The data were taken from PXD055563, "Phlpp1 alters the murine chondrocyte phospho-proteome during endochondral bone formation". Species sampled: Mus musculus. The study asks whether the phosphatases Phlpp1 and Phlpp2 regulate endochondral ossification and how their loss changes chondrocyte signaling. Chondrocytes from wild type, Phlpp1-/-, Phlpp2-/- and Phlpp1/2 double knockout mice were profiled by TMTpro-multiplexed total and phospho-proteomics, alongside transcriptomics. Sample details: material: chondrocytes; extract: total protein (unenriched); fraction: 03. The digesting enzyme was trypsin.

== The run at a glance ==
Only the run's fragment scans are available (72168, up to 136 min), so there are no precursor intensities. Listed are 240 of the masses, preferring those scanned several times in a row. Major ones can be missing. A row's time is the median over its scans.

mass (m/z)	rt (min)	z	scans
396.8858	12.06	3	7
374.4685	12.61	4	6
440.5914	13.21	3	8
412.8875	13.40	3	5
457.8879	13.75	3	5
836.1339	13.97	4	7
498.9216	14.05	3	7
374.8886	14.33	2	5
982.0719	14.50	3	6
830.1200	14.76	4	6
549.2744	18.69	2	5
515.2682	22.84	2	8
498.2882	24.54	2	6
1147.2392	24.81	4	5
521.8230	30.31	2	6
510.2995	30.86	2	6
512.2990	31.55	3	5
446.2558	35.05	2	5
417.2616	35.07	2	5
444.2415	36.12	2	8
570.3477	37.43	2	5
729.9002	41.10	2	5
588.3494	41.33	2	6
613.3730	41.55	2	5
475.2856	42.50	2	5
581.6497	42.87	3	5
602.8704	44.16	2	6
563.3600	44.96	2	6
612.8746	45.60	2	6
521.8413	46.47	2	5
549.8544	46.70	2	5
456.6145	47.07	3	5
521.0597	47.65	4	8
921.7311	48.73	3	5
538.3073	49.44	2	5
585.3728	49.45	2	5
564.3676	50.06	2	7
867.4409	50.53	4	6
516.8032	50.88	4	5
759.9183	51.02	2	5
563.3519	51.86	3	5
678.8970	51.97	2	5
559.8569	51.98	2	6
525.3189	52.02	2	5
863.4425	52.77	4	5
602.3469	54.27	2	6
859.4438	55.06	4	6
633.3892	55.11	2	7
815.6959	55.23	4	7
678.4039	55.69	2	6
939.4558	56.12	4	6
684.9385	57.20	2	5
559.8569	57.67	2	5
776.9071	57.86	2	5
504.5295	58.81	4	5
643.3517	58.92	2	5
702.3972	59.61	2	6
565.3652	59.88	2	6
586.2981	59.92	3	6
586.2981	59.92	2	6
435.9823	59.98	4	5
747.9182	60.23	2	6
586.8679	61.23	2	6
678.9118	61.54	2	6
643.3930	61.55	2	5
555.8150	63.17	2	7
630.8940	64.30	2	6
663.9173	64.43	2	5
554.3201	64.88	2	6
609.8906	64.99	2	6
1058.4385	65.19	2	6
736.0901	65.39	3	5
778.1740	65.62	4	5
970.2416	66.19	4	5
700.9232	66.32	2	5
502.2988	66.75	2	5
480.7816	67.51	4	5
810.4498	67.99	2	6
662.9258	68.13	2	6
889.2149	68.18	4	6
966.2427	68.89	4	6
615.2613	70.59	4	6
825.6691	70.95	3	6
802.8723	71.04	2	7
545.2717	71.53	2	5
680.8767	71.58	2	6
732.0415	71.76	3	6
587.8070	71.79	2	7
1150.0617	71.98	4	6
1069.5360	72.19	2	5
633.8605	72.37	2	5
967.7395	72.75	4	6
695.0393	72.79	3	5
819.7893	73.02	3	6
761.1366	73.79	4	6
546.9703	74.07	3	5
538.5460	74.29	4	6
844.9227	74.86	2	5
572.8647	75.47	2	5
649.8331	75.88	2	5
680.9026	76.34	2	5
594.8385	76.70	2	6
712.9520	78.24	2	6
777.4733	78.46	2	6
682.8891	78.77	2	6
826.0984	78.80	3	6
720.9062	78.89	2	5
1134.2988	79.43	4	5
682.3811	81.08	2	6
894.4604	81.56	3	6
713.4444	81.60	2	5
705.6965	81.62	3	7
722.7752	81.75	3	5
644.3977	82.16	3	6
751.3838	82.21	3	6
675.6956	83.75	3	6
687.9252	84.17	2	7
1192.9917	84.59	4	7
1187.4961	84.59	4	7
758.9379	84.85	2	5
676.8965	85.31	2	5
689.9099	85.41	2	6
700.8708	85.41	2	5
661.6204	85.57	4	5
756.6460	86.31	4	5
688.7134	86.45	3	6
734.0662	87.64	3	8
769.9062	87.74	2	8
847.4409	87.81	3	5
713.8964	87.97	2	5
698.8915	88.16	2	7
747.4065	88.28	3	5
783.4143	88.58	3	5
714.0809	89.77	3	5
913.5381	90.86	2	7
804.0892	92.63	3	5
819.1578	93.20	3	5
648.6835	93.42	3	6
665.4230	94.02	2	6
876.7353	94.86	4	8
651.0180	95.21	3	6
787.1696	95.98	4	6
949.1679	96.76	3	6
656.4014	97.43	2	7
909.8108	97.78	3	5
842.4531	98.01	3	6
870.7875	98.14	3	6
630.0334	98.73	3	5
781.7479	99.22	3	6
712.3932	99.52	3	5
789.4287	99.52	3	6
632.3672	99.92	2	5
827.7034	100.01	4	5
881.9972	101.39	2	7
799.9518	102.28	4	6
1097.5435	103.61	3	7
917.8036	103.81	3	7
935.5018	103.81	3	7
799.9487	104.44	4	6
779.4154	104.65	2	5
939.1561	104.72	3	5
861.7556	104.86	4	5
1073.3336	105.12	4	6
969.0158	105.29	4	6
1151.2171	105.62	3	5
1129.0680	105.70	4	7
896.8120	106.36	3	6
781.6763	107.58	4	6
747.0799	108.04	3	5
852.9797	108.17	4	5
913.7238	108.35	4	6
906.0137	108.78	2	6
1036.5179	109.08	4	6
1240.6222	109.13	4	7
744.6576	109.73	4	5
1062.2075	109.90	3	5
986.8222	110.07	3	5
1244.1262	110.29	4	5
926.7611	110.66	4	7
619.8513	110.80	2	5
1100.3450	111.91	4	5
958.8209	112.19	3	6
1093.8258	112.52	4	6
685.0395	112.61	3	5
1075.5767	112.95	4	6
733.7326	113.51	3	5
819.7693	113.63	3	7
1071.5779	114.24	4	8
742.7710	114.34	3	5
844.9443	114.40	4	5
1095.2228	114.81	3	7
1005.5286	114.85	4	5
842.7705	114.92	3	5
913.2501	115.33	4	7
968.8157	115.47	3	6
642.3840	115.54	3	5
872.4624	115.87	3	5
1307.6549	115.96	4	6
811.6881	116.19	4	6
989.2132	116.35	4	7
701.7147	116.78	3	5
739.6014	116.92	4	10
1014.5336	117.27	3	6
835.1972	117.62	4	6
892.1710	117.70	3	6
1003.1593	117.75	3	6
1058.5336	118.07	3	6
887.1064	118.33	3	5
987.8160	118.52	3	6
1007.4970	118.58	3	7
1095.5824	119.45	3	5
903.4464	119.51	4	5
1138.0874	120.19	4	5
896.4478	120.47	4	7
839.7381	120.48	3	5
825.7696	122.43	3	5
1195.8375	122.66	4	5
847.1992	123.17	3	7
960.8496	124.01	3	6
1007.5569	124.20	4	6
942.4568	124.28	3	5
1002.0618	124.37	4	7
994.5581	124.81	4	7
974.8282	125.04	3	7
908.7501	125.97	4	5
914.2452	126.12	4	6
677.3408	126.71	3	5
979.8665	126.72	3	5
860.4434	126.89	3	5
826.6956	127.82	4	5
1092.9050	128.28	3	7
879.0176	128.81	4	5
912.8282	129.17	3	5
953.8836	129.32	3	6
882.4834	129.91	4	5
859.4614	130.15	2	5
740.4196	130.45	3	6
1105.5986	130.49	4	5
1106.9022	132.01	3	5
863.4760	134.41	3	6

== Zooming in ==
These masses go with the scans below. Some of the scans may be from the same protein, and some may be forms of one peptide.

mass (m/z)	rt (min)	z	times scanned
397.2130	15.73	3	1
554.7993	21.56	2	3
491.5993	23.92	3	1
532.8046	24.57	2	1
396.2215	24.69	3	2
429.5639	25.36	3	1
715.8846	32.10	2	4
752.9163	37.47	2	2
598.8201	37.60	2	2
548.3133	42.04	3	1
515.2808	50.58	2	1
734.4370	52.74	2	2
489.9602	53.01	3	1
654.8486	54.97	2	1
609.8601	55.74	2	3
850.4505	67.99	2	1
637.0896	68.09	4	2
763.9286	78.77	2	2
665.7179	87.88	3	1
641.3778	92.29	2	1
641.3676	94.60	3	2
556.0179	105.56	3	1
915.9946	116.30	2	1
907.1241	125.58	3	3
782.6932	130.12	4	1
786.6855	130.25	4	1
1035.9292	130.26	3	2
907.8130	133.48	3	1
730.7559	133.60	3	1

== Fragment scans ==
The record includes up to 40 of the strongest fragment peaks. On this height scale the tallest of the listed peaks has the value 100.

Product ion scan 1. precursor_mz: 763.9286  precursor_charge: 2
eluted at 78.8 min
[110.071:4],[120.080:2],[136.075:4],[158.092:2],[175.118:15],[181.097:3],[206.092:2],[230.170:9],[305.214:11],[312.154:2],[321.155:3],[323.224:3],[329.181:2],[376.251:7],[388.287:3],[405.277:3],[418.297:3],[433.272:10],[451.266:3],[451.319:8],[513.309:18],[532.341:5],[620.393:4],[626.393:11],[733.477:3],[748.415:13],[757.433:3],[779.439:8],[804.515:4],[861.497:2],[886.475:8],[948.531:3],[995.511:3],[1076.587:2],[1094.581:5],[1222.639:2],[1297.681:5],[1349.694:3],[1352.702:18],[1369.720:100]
Peak labels:
y1 +R 175.118
y3 +LY 451.266
y6 +LSQ 779.439
y8 +SE 995.511
y9 +V 1094.581
b1 +[TMTpro]-Q 433.272
b2 +V 532.341
b4 +SE 748.415
b5 +L 861.497
b6 +S 948.531
b7 +Q 1076.587
y1-NH3 158.092
y2-NH3 321.155
a1 405.277
internal-LSQ 329.181
imm. Y 136.075
intact tag 305.214
Proposed peptide: [TMTpro]-QVSELSQLYR - very high

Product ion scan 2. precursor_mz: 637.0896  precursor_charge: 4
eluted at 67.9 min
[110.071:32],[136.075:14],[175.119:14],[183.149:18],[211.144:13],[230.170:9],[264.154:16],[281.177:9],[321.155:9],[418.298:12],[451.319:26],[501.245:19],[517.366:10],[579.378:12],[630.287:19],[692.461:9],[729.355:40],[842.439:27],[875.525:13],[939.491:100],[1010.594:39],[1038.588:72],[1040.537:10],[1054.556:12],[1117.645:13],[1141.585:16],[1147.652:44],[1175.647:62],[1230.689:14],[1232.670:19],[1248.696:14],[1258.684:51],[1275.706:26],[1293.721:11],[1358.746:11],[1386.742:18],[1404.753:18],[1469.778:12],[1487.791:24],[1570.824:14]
Peak labels:
y1 +R 175.119
y3 +YY 501.245
y4 +E 630.287
y5 +V 729.355
y6 +L 842.439
y7 +P 939.491
y8 +T 1040.537
y9 +T 1141.585
b5 875.525
b6 +Y 1038.588
b7 +H 1175.647
b9 +TQ 1404.753
y2-NH3 321.155
b8-H2O 1258.684
b9-H2O 1386.742
b10-H2O 1487.791
a6 1010.594
a7 1147.652
internal-PL-CO 183.149
internal-PL 211.144
imm. H 110.071
imm. Y 136.075
Proposed peptide: [TMTpro]-TRLEAYHTQTTPLVEYYR - very high

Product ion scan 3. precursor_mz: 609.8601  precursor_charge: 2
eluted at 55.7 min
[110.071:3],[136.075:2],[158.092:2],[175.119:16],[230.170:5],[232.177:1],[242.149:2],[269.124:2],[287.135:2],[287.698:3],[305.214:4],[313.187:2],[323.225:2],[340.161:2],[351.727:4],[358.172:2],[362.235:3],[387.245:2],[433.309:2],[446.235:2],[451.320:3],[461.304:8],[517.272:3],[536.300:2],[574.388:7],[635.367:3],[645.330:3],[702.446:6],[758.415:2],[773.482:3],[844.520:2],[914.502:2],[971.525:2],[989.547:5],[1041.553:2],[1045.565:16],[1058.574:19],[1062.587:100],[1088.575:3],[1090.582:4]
Peak labels:
y1 +R 175.119
y4 +AAE 446.235
y5 +A 517.272
y6 +Q 645.330
y7 +L 758.415
b1 +[TMTpro]-G 362.235
b2 +V 461.304
b3 +L 574.388
b4 +Q 702.446
b5 +A 773.482
b6 +A 844.520
y1-NH3 158.092
y2-NH3 287.135
y3-NH3 358.172
a2 433.309
internal-LQA 313.187
intact tag 305.214
Proposed peptide: [TMTpro]-GVLQAAAER - very high

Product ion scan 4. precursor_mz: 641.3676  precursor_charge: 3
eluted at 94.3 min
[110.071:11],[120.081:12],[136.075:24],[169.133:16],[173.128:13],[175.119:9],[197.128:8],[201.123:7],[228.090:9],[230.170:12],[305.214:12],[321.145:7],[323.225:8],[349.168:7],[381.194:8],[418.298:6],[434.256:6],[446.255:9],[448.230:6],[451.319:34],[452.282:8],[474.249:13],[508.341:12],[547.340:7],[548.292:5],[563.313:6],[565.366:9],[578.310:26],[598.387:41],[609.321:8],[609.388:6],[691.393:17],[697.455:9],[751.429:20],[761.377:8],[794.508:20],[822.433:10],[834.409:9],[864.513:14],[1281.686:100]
Peak labels:
y1 +K[TMTpro] 451.319
y2 +G 508.341
y3 +T 609.388
b1 +[TMTpro]-E 434.256
b2 +I 547.340
b4 +FG 751.429
b5 +L 864.513
imm. F 120.081
imm. Y 136.075
intact tag 305.214
Proposed peptide: [TMTpro]-EIFGLYGQTTGK[TMTpro] - very high

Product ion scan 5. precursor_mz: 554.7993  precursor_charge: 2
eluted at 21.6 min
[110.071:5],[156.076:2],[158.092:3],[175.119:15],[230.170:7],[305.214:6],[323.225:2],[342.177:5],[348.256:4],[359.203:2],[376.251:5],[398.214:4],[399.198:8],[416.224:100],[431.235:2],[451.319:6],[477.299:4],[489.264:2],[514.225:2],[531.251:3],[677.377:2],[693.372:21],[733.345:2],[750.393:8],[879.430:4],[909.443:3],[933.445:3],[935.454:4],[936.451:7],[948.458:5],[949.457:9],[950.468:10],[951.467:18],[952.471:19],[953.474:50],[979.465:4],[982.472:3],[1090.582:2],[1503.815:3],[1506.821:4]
Peak labels:
y1 +R 175.119
y3 +PS 359.203
y4 +G 416.224
y5 +N[Deamidated] 531.251
y7 +TT 733.345
b1 +[TMTpro]-A 376.251
b2 +T 477.299
b4 +TN[Deamidated] 693.372
b5 +G 750.393
y1-NH3 158.092
y3-NH3 342.177
y4-H2O 398.214
y4-NH3 399.198
y5-NH3 514.225
a1 348.256
intact tag 305.214
Proposed peptide: [TMTpro]-ATTN[Deamidated]GPSR - very high

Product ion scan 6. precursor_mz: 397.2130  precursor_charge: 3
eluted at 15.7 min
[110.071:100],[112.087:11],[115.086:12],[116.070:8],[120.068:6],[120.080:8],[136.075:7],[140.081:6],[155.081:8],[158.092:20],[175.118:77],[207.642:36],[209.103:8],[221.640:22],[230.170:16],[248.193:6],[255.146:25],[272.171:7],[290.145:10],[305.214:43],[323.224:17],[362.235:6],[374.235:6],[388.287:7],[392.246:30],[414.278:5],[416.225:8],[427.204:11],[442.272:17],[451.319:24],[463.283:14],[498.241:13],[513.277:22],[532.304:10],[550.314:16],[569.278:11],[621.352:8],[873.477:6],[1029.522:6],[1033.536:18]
Peak labels:
y1 +R 175.118
y2 +D 290.145
y3 +H 427.204
y4 +A 498.241
y5 +A 569.278
b1 +[TMTpro]-S 392.246
b2 +A 463.283
b3 +S 550.314
b4 +A 621.352
y1-NH3 158.092
b3-H2O 532.304
internal-AH 209.103
imm. H 110.071
imm. R-NH3 112.087
intact tag 305.214
Proposed peptide: [TMTpro]-SASAAAHDR - very high

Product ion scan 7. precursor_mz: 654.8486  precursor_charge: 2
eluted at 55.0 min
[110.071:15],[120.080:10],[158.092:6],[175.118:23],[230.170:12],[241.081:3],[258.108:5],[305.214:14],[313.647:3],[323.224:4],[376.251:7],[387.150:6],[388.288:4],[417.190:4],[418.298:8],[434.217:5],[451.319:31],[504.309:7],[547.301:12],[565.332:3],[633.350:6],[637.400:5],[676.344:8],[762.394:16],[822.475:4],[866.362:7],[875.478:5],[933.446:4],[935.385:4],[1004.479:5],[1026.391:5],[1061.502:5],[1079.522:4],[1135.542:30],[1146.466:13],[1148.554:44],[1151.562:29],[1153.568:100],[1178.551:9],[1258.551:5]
Peak labels:
y1 +R 175.118
y4 +AGM 434.217
y5 +L 547.301
y6 +E 676.344
y8 +QE 933.446
b1 +[TMTpro]-A 376.251
b2 +Q 504.309
b3 +E 633.350
b4 +E 762.394
b5 +L 875.478
y1-NH3 158.092
y4-NH3 417.190
internal-QEE 387.150
intact tag 305.214
Proposed peptide: [TMTpro]-AQEELAGMR - very high

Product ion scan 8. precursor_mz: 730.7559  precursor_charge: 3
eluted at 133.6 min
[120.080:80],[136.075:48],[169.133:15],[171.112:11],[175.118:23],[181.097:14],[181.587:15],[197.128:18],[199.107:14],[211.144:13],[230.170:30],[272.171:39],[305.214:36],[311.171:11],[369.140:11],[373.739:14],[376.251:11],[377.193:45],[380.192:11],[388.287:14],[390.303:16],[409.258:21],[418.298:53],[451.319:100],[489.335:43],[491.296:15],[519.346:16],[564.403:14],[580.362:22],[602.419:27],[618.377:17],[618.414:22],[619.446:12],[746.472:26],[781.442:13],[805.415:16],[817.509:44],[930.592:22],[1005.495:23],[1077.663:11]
Peak labels:
b1 +[TMTpro]-L 418.298
b2 +T 519.346
b3 +V 618.414
b4 +Q 746.472
b5 +A 817.509
b6 +L 930.592
b7 +F 1077.663
a1 390.303
internal-PVN 311.171
imm. F 120.080
intact tag 305.214
Proposed peptide: [TMTpro]-LTVQALFC[Carbamidomethyl]PVNSIPTLL - high

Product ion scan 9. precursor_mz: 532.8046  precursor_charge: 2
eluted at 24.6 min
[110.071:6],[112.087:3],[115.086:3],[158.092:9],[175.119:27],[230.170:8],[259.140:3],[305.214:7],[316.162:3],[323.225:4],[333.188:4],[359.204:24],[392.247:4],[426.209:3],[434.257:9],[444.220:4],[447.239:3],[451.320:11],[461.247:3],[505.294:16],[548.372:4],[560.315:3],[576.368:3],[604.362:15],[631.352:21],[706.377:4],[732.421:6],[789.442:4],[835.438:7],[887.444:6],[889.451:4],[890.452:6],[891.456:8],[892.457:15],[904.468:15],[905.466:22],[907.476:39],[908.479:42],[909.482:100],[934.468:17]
Peak labels:
y1 +R 175.119
y3 +GT 333.188
y4 +Q 461.247
y5 +V 560.315
y6 +A 631.352
b1 +[TMTpro]-E 434.257
b2 +A 505.294
b3 +V 604.362
b4 +Q 732.421
b5 +G 789.442
y1-NH3 158.092
y2-NH3 259.140
y3-NH3 316.162
y4-NH3 444.220
a3 576.368
imm. R-NH3 112.087
intact tag 305.214
Proposed peptide: [TMTpro]-EAVQGTR - very high

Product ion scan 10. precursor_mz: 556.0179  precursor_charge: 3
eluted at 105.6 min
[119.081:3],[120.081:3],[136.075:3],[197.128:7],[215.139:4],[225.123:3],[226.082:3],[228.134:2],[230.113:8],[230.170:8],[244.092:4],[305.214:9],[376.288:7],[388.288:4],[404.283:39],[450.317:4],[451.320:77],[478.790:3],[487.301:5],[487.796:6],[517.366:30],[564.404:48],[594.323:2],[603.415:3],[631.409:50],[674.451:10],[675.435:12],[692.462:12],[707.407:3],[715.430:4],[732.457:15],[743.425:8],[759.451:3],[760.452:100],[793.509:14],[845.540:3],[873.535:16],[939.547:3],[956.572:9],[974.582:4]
Peak labels:
y1 +K[TMTpro] 451.320
y2 +L 564.404
y3 +Q 692.462
y4 +T 793.509
b1 +[TMTpro]-V 404.283
b2 +L 517.366
b3 +N 631.409
b4 +E 760.452
b5 +L 873.535
b6 +T 974.582
y3-H2O 674.451
y3-NH3 675.435
b4-NH3 743.425
b6-H2O 956.572
a1 376.288
a3 603.415
a4 732.457
a5 845.540
internal-LT-H2O 197.128
internal-LT 215.139
internal-NE-H2O 226.082
internal-LN 228.134
internal-TQ 230.113
internal-NE 244.092
intact tag 305.214
Proposed peptide: [TMTpro]-VLNELTQLK[TMTpro] - very high

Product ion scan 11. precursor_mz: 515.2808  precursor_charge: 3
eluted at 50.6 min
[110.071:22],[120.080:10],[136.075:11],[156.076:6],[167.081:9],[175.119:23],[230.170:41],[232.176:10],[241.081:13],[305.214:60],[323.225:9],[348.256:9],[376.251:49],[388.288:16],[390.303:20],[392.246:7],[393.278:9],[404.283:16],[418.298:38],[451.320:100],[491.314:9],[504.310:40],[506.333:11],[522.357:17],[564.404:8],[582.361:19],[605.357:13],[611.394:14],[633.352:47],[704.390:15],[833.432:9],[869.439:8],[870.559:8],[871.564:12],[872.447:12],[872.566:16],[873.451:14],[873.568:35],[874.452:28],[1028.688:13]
Peak labels:
y1 +K[TMTpro] 451.320
y2 +M 582.361
b1 +[TMTpro]-A 376.251
b2 +Q 504.310
b3 +E 633.352
b4 +A 704.390
b5 +E 833.432
a1 348.256
a3 605.357
intact tag 305.214
Proposed peptide: [TMTpro]-AQEAEEMK[TMTpro] - very high

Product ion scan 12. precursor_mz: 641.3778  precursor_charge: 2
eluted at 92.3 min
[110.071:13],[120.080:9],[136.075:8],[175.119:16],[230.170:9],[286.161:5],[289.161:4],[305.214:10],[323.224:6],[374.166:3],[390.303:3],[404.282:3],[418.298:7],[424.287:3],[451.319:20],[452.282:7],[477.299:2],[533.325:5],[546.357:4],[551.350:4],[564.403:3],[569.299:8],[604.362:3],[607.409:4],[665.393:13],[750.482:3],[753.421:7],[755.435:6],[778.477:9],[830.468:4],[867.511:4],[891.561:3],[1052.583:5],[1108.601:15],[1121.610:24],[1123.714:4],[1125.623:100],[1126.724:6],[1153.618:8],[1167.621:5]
Peak labels:
y1 +R 175.119
y7 830.468
b1 +[TMTpro]-F 452.282
b2 +V 551.350
b3 +N 665.393
b4 +L 778.477
b5 +I 891.561
y3-NH3 374.166
a1 424.287
a4 750.482
imm. F 120.080
intact tag 305.214
Proposed peptide: [TMTpro]-FVNLISER - very high

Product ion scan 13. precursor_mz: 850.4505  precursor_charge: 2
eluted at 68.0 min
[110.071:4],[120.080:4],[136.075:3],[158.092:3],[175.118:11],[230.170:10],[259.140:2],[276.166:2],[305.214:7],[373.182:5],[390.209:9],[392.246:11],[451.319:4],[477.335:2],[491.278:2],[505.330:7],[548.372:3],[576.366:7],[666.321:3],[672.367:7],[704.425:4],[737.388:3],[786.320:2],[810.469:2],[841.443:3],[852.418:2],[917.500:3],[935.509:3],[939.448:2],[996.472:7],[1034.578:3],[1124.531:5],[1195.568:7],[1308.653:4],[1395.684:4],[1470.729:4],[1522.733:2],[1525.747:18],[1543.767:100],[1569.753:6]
Peak labels:
y1 +R 175.118
y2 +T 276.166
y3 +N 390.209
y5 +FE 666.321
y7 +SV 852.418
y8 +S 939.448
y9 +G 996.472
y10 +Q 1124.531
y11 +A 1195.568
y12 +L 1308.653
b1 +[TMTpro]-S 392.246
b2 +L 505.330
b3 +A 576.366
b4 +Q 704.425
b7 +GSS 935.509
b8 +V 1034.578
y1-NH3 158.092
y2-NH3 259.140
y3-NH3 373.182
b7-H2O 917.500
a2 477.335
a3 548.372
prec-H2O^2+ 841.443
imm. F 120.080
intact tag 305.214
Proposed peptide: [TMTpro]-SLAQGSSVFENTR - very high

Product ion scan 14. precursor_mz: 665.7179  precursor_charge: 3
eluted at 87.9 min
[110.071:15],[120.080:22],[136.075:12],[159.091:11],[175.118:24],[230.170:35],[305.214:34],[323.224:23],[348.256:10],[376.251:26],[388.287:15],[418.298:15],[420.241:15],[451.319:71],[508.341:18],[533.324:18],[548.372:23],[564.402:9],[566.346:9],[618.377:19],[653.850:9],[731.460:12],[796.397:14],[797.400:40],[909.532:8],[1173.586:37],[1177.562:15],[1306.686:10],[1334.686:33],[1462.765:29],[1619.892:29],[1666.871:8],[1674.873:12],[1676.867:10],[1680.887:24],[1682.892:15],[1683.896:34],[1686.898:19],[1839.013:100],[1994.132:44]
Peak labels:
y1 +K[TMTpro] 451.319
y2 +P 548.372
y5 +PE[Cation:Na]I 909.532
y12 1619.892
b1 +[TMTpro]-A 376.251
b10 1334.686
a1 348.256
a10 1306.686
intact tag 305.214
Proposed peptide: [TMTpro]-APNVLASEPEIPK[TMTpro] plus a sodium ion in place of a proton (+21.982 Da), site not determined - low

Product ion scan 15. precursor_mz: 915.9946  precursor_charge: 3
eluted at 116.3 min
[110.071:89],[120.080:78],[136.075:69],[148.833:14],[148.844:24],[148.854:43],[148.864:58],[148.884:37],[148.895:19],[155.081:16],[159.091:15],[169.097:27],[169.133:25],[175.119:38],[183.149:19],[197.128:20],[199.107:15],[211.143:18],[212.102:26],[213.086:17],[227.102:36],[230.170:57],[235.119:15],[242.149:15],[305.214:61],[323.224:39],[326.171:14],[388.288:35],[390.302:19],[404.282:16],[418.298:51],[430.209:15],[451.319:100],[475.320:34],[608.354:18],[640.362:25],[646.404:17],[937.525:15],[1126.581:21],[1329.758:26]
Peak labels: nothing assigned
Proposed peptide: no peptide assigned

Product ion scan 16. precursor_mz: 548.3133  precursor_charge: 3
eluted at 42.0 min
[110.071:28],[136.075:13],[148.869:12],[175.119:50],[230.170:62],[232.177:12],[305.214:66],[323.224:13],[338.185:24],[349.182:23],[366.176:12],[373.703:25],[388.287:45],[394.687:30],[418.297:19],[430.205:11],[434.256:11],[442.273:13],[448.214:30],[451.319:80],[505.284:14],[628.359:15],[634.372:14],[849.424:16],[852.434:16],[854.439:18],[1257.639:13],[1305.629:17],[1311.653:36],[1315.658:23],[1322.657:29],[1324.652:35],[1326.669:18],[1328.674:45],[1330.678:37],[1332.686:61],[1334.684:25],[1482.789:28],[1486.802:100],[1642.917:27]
Peak labels:
y1 +R 175.119
y4 +SGE 448.214
y6^2+ +K[TMTpro]E 505.284
b1 +[TMTpro]-I 418.297
b3 +TD 634.372
y4-H2O 430.205
prec 1642.917
intact tag 305.214
Proposed peptide: [TMTpro]-ITDK[TMTpro]ESGER - high

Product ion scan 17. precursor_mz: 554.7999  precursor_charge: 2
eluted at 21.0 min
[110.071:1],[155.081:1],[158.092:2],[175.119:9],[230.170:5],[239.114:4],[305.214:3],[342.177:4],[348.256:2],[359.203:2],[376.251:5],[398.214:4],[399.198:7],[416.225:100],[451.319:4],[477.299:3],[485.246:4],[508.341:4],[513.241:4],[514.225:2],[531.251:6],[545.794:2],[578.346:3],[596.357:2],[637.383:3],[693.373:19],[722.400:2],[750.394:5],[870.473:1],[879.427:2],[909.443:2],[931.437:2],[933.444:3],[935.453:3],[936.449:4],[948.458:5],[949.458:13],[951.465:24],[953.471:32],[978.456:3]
Same precursor as scan 5. Recurring here: that scan's b1, b2, b4, b5, y1, y3, y4 and y5.
Peak labels:
y1 +R 175.119
y3 +PS 359.203
y4 +G 416.225
y5 +N[Deamidated] 531.251
b1 +[TMTpro]-A 376.251
b2 +T 477.299
b3 +T 578.346
b4 +N[Deamidated] 693.373
b5 +G 750.394
y1-NH3 158.092
y3-NH3 342.177
y4-H2O 398.214
y4-NH3 399.198
y5-H2O 513.241
y5-NH3 514.225
a1 348.256
a5 722.400
prec-H2O^2+ 545.794
internal-GP 155.081
intact tag 305.214
Proposed peptide: [TMTpro]-ATTN[Deamidated]GPSR - very high

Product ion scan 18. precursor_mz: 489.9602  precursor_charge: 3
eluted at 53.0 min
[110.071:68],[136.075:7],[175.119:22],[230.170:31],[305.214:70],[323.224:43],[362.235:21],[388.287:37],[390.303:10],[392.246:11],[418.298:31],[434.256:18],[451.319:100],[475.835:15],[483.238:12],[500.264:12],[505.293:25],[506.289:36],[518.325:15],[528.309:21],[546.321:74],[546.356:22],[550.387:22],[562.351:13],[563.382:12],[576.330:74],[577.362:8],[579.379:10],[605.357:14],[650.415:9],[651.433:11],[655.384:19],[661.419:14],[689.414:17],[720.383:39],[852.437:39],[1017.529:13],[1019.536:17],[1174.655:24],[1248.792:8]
Peak labels:
y1 +K[TMTpro] 451.319
y2 +V 550.387
y3 +T 651.433
b1 +[TMTpro]-S 392.246
b3 +GG 506.289
b4 +V 605.357
b5 +D 720.383
a4 577.362
intact tag 305.214
Proposed peptide: [TMTpro]-SGGVDPTVK[TMTpro] - very high

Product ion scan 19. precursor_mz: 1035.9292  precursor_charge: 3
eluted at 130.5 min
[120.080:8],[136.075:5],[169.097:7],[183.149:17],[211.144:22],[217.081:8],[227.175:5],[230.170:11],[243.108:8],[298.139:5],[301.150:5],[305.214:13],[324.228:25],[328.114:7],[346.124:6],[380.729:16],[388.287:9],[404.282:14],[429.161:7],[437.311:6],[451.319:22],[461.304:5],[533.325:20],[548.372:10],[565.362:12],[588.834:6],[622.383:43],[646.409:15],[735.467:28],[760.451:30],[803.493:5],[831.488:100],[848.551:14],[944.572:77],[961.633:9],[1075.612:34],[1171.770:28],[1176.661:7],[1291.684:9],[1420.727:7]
Peak labels:
y1 +K[TMTpro] 451.319
y2 +N 565.362
y3 +G 622.383
y4 +L 735.467
y5 +I 848.551
y6 +L 961.633
y8 +PI 1171.770
b1 +[TMTpro]-V 404.282
b2 +E 533.325
b3 +L 646.409
b4 +N 760.451
b5 +A 831.488
b6 +L 944.572
b7 +M 1075.612
b8 +T 1176.661
b9 +D 1291.684
b10 +E 1420.727
a5 803.493
internal-PI-CO 183.149
internal-PI 211.144
internal-TD 217.081
internal-IL 227.175
internal-SNV 301.150
internal-PIL 324.228
internal-TDE-H2O 328.114
internal-TDE 346.124
internal-PILI 437.311
intact tag 305.214
Proposed peptide: [TMTpro]-VELNALMTDETISNVPILILGNK[TMTpro] - very high

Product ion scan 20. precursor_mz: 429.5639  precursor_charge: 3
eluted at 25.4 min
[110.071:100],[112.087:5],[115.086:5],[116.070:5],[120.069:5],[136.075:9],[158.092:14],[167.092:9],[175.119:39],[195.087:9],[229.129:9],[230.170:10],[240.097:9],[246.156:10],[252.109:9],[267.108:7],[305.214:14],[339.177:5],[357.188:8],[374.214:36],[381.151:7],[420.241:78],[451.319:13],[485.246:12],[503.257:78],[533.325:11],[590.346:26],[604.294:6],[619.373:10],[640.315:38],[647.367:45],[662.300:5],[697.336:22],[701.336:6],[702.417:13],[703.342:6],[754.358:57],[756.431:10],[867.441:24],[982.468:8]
Peak labels:
y1 +R 175.119
y2 +A 246.156
y3 +Q 374.214
y4 +E 503.257
y5 +H 640.315
y6 +G 697.336
y7 +G 754.358
y8 +L 867.441
b1 +[TMTpro]-D 420.241
b2 +L 533.325
b3 +G 590.346
b4 +G 647.367
y1-NH3 158.092
y2-NH3 229.129
y3-NH3 357.188
y4-H2O 485.246
a4 619.373
internal-GH-CO 167.092
internal-GH 195.087
internal-GGH 252.109
internal-HE 267.108
internal-GGHE 381.151
imm. H 110.071
imm. R-NH3 112.087
intact tag 305.214
Proposed peptide: [TMTpro]-DLGGHEQAR - very high

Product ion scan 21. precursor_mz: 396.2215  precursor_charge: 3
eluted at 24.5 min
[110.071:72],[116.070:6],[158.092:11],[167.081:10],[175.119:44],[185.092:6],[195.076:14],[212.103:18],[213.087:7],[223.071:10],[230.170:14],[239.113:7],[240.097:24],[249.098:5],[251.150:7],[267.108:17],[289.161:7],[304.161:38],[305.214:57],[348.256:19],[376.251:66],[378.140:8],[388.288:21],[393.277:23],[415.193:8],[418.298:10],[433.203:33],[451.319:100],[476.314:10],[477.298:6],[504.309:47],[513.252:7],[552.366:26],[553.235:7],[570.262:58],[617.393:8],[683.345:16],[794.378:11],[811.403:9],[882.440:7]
Peak labels:
y1 +R 175.119
y2 +E 304.161
y3 +E 433.203
y4 +H 570.262
y5 +L 683.345
y6 +Q 811.403
b1 +[TMTpro]-A 376.251
b2 +Q 504.309
b3 +L 617.393
y1-NH3 158.092
y3-H2O 415.193
y4-NH3 553.235
y6-NH3 794.378
a1 348.256
a2 476.314
internal-HE-CO 239.113
internal-HE-H2O 249.098
internal-LH 251.150
internal-HE 267.108
imm. H 110.071
intact tag 305.214
Proposed peptide: [TMTpro]-AQLHEER - very high

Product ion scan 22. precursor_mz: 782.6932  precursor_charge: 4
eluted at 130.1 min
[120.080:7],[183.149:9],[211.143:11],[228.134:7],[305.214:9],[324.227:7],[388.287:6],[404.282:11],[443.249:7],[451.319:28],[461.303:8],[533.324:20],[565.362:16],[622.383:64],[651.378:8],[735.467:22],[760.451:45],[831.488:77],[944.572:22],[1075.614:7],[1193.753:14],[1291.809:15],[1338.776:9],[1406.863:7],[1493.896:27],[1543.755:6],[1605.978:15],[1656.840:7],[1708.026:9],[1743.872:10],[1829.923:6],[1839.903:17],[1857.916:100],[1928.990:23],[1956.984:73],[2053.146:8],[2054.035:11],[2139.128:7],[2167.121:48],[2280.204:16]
Relative to scan 19, the neutral mass is about 21.98 Da heavier. The peaks in common include scan 19's b4, b5, b6, b7, y1, y2, y3 and y4.
Peak labels:
y1 +K[TMTpro] 451.319
y2 +N 565.362
y3 +G 622.383
y4 +L 735.467
y16 2053.146
b1 +[TMTpro]-V 404.282
b2 +E 533.324
b4 +LN 760.451
b5 +A 831.488
b6 +L 944.572
b7 +M 1075.614
b11 1543.755
b12 +I 1656.840
b13 +S 1743.872
b14 +N 1857.916
b15 +V 1956.984
b16 +P 2054.035
b17 +I 2167.121
b18 +L 2280.204
b14-H2O 1839.903
a14 1829.923
a15 1928.990
a17 2139.128
internal-PI-CO 183.149
internal-PI 211.143
internal-LN 228.134
internal-PIL 324.227
intact tag 305.214
Proposed peptide: [TMTpro]-VELNALMTDETISNVPILILGNK[TMTpro] with a sodium ion in place of a proton (+21.982 Da) (unlocalised) - high

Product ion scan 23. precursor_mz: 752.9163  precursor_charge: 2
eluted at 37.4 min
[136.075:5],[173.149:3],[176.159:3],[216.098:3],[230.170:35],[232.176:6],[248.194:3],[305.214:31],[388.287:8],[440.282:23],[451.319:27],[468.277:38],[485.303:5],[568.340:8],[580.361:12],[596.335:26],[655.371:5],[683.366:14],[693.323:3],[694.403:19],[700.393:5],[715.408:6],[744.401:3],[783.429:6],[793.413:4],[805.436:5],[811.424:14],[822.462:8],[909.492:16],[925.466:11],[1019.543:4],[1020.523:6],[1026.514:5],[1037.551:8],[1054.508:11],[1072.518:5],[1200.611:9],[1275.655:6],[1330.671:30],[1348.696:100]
Peak labels:
y1 +K[TMTpro] 451.319
y2 +E 580.361
y3 +N 694.403
y4 +Q 822.462
y5 +S 909.492
y6 +Q 1037.551
b1 +[TMTpro]-Y 468.277
b2 +Q 596.335
b3 +S 683.366
b4 +Q 811.424
b5 +N 925.466
b6 +E 1054.508
y4-NH3 805.436
y6-H2O 1019.543
y6-NH3 1020.523
b4-H2O 793.413
a1 440.282
a2 568.340
a3 655.371
a4 783.429
a6 1026.514
prec-NH3^2+ 744.401
internal-QS 216.098
imm. Y 136.075
intact tag 305.214
Proposed peptide: [TMTpro]-YQSQNEK[TMTpro] - very high

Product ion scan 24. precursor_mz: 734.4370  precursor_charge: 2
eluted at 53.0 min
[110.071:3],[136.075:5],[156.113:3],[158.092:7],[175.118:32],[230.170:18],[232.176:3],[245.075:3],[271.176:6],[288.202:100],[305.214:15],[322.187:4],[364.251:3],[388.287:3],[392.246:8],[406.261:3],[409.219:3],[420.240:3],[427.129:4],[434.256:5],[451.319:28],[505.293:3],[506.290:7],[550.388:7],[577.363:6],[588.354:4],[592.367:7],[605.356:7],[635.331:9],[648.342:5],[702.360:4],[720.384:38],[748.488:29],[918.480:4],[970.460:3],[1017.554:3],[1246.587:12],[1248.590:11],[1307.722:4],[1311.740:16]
The same neutral mass as scan 18, in a different charge state and at about the same time. Shared peaks include scan 18's b1, b3, b4, b5, y1 and y2.
Peak labels:
y1 +K[TMTpro] 451.319
y2 +V 550.388
y4 +PT 748.488
b1 +[TMTpro]-S 392.246
b3 +GG 506.290
b4 +V 605.356
b5 +D 720.384
b7 +PT 918.480
b8 +V 1017.554
a1 364.251
a4 577.363
intact tag 305.214
Proposed peptide: [TMTpro]-SGGVDPTVK[TMTpro] - very high

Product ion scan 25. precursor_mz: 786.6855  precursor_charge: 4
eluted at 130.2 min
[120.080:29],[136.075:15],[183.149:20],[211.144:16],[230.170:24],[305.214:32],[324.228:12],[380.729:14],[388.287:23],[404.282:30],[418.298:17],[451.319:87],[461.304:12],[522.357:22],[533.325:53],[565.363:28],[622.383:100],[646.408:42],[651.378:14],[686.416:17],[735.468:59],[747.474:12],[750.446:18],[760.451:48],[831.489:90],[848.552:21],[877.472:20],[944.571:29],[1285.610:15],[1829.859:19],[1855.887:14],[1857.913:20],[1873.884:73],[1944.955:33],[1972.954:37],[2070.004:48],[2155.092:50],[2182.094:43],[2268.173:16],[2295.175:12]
Relative to scan 19, the neutral mass is about 37.95 Da heavier. Recurring here: scan 19's b4, b5, b6, y1, y2, y3, y4 and y5.
Peak labels:
y1 +K[TMTpro] 451.319
y2 +N 565.363
y3 +G 622.383
y4 +L 735.468
y5 +I 848.552
b1 +[TMTpro]-V 404.282
b2 +E 533.325
b3 +L 646.408
b4 +N 760.451
b5 +A 831.489
b6 +L 944.571
b14 1873.884
b15 +V 1972.954
b16 +P 2070.004
b14-H2O 1855.887
a15 1944.955
internal-PI-CO 183.149
internal-PI 211.144
internal-PIL 324.228
intact tag 305.214
Proposed peptide: [TMTpro]-VELNALMTDETISNVPILILGNK[TMTpro] plus a calcium ion in place of two protons (+37.947 Da), site not determined - high

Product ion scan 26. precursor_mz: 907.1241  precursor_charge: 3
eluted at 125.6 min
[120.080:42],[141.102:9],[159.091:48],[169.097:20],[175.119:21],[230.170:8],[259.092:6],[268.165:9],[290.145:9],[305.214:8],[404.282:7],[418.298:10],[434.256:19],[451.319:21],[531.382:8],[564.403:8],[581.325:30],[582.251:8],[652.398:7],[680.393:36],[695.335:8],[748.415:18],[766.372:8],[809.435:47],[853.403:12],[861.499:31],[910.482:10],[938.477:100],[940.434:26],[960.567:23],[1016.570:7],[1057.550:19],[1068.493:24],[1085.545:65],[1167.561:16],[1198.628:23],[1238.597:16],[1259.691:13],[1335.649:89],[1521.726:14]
Peak labels:
y1 +R 175.119
y2 +D 290.145
y4 +YE 582.251
y5 +L 695.335
y6 +A 766.372
y7 +S 853.403
y8 +S 940.434
y9 +Q 1068.493
y10 +V 1167.561
y11 +A 1238.597
y12 +P 1335.649
y13 +W 1521.726
b1 +[TMTpro]-E 434.256
b2 +F 581.325
b3 +V 680.393
b4 +E 809.435
b5 +E 938.477
b6 +F 1085.545
b7 +I 1198.628
a3 652.398
a5 910.482
a6 1057.550
internal-PA-CO 141.102
internal-PA 169.097
internal-EE 259.092
internal-PAV 268.165
imm. F 120.080
imm. W 159.091
intact tag 305.214
Proposed peptide: [TMTpro]-EFVEEFIWPAVQSSALYEDR - very high

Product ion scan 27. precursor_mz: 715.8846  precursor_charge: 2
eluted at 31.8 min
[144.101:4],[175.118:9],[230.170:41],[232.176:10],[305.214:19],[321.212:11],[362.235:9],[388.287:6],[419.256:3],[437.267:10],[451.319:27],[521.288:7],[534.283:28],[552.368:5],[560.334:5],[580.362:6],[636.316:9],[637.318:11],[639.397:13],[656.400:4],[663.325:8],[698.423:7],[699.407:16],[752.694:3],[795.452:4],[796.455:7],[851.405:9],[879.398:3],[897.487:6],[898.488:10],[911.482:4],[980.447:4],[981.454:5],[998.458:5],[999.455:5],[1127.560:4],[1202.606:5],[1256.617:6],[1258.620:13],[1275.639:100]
Peak labels:
y1 +K[TMTpro] 451.319
y2 +T 552.368
y3 +S 639.397
y5 +EE 897.487
b1 +[TMTpro]-G 362.235
b2 +G 419.256
b3 +N[Deamidated] 534.283
b4 +E 663.325
b6 +ES 879.398
b7 +T 980.447
a6 851.405
intact tag 305.214
Proposed peptide: [TMTpro]-GGN[Deamidated]EESTK[TMTpro] - very high

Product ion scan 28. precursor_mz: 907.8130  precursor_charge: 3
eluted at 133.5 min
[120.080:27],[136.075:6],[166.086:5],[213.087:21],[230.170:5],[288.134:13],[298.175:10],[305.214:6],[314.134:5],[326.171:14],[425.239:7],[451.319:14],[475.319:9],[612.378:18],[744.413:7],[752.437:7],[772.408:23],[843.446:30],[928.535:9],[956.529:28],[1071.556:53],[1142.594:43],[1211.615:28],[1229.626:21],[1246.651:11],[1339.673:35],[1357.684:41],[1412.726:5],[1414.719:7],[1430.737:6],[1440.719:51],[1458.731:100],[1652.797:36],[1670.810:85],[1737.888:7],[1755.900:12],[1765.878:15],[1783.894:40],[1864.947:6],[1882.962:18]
Peak labels:
y1 +F 166.086
b2 +[TMTpro]-GI 475.319
b3 +H 612.378
b4 +C[Carbamidomethyl] 772.408
b5 +A 843.446
b6 +I 956.529
b7 +D 1071.556
b8 +A 1142.594
b9 +S 1229.626
b10 +Q 1357.684
b11 +T 1458.731
b13 +PD 1670.810
b14 +I 1783.894
b15 +V 1882.962
b9-H2O 1211.615
b10-H2O 1339.673
b11-H2O 1440.719
b13-H2O 1652.797
b15-H2O 1864.947
a4 744.413
a6 928.535
a11 1430.737
a14 1755.900
internal-PD 213.087
internal-TPD 314.134
internal-PDI 326.171
internal-PDIV 425.239
imm. F 120.080
intact tag 305.214
Proposed peptide: [TMTpro]-GIHC[Carbamidomethyl]AIDASQTPDIVFASILAAF - very high

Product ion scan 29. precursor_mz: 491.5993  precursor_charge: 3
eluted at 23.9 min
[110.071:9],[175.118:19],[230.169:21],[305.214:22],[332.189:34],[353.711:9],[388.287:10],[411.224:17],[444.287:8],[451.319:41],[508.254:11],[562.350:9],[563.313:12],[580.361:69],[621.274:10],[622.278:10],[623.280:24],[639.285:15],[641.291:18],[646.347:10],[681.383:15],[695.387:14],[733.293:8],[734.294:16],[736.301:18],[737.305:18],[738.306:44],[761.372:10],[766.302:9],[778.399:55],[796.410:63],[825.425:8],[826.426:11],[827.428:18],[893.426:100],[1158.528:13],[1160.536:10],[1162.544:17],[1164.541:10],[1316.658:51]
Peak labels:
y1 +K[TMTpro] 451.319
y2 +E 580.361
y3 +N[Deamidated] 695.387
b3^2+ +[TMTpro]-RSD 332.189
b4 +D 778.399
b5 +N[Deamidated] 893.426
y2-H2O 562.350
b3-NH3 646.347
b4-NH3 761.372
intact tag 305.214
Proposed peptide: [TMTpro]-RSDDN[Deamidated]EK[TMTpro] - very high

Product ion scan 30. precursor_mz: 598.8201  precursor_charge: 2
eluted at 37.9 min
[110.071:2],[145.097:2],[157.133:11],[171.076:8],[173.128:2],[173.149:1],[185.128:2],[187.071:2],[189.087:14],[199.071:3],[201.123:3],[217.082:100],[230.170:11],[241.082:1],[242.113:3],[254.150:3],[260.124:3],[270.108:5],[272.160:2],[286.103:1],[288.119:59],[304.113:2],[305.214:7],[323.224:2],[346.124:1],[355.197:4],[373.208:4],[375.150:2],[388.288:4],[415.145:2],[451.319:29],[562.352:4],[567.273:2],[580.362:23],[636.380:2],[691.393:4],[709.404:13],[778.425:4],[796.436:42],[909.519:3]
Peak labels:
y1 +K[TMTpro] 451.319
y2 +E 580.362
y3 +E 709.404
y4 +S 796.436
y5 +I 909.519
b2 +TD 217.082
b3 +A 288.119
y2-H2O 562.352
y3-H2O 691.393
y4-H2O 778.425
b2-H2O 199.071
b3-H2O 270.108
a2 189.087
a3 260.124
internal-AI-CO 157.133
internal-IS-CO 173.128
internal-AI 185.128
internal-DA 187.071
internal-IS 201.123
internal-AIS-H2O 254.150
internal-AIS 272.160
internal-SEE 346.124
intact tag 305.214
Proposed peptide: TDAISEEK[TMTpro] - very high

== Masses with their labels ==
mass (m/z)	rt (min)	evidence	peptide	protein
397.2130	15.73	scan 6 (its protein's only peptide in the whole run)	[TMTpro]-SASAAAHDR	Auts2 (rests on one peptide)
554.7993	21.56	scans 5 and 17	[TMTpro]-ATTN[Deamidated]GPSR	Gemin5
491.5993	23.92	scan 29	[TMTpro]-RSDDN[Deamidated]EK[TMTpro]	Ak2
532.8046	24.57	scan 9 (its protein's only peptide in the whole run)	[TMTpro]-EAVQGTR	Helz2 (or a close relative) (rests on one peptide)
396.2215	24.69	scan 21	[TMTpro]-AQLHEER	Trip11
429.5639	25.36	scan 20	[TMTpro]-DLGGHEQAR	Sar1a
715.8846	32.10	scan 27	[TMTpro]-GGN[Deamidated]EESTK[TMTpro]	Sod1
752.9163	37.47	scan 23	[TMTpro]-YQSQNEK[TMTpro]	Tor1aip1
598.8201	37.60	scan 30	TDAISEEK[TMTpro]	Sar1a
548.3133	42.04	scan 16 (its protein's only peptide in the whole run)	[TMTpro]-ITDK[TMTpro]ESGER	Rprd1a (rests on one peptide)
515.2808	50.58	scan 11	[TMTpro]-AQEAEEMK[TMTpro]	Tor1aip1
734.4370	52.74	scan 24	[TMTpro]-SGGVDPTVK[TMTpro]	Gemin5
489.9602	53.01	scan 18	[TMTpro]-SGGVDPTVK[TMTpro]	Gemin5
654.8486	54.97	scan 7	[TMTpro]-AQEELAGMR	Rai14
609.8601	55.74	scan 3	[TMTpro]-GVLQAAAER	Gemin5
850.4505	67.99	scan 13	[TMTpro]-SLAQGSSVFENTR	Las1l
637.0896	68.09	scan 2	[TMTpro]-TRLEAYHTQTTPLVEYYR	Ak2
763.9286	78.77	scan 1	[TMTpro]-QVSELSQLYR	Rai14
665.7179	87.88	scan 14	[TMTpro]-APNVLASEPEIPK[TMTpro] + a sodium ion in place of a proton (+21.982 Da) (site open) (only a guess)	Ak2, if the peptide is right
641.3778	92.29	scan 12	[TMTpro]-FVNLISER	Las1l
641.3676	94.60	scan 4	[TMTpro]-EIFGLYGQTTGK[TMTpro]	a variant or close relative of Sar1a
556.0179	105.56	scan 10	[TMTpro]-VLNELTQLK[TMTpro]	Rai14
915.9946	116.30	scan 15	unknown	-
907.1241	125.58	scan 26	[TMTpro]-EFVEEFIWPAVQSSALYEDR	Ass1
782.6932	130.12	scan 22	[TMTpro]-VELNALMTDETISNVPILILGNK[TMTpro] plus a sodium ion in place of a proton (+21.982 Da), site not determined	Sar1a
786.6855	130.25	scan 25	[TMTpro]-VELNALMTDETISNVPILILGNK[TMTpro] and a calcium ion in place of two protons (+37.947 Da), position not fixed by the fragments	Sar1a
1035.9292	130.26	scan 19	[TMTpro]-VELNALMTDETISNVPILILGNK[TMTpro]	Sar1a
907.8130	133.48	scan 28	[TMTpro]-GIHC[Carbamidomethyl]AIDASQTPDIVFASILAAF	Ak2
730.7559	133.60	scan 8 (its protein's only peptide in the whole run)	[TMTpro]-LTVQALFC[Carbamidomethyl]PVNSIPTLL	Slc7a3 (rests on one peptide)

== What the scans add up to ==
- Scans 1, 7 and 10: 3 peptides of Ankycorbin (Rai14, Q9EP71). These scans cover residues 644-653, 708-716 and 858-866 of its 979 residues.
- Scans 2, 28 and 29: 3 peptides of Adenylate kinase 2, mitochondrial (Ak2, Q9WTP6). These scans cover residues 175-181, 185-202 and 205-227 of its 239 residues. Scan 14 may belong here too.
- Scans 3, 5, 17, 18 and 24: 3 peptides of Gem-associated protein 5 (Gemin5, Q8BX17). These scans cover residues 274-282, 933-941 and 1386-1393 of its 1502 residues.
- Scans 4, 19, 20, 22, 25 and 30: 4 peptides of Small COPII coat GTPase SAR1A (Sar1a, P36536) or of its close relatives.
- Scans 11 and 23: 2 peptides of Torsin-1A-interacting protein 1 (Tor1aip1, Q921T2). These scans cover residues 116-123 and 391-397 of its 595 residues.
- Scans 12 and 13: 2 peptides of Ribosomal biogenesis protein LAS1L (Las1l, A2BE28). These scans cover residues 107-114 and 653-665 of its 776 residues.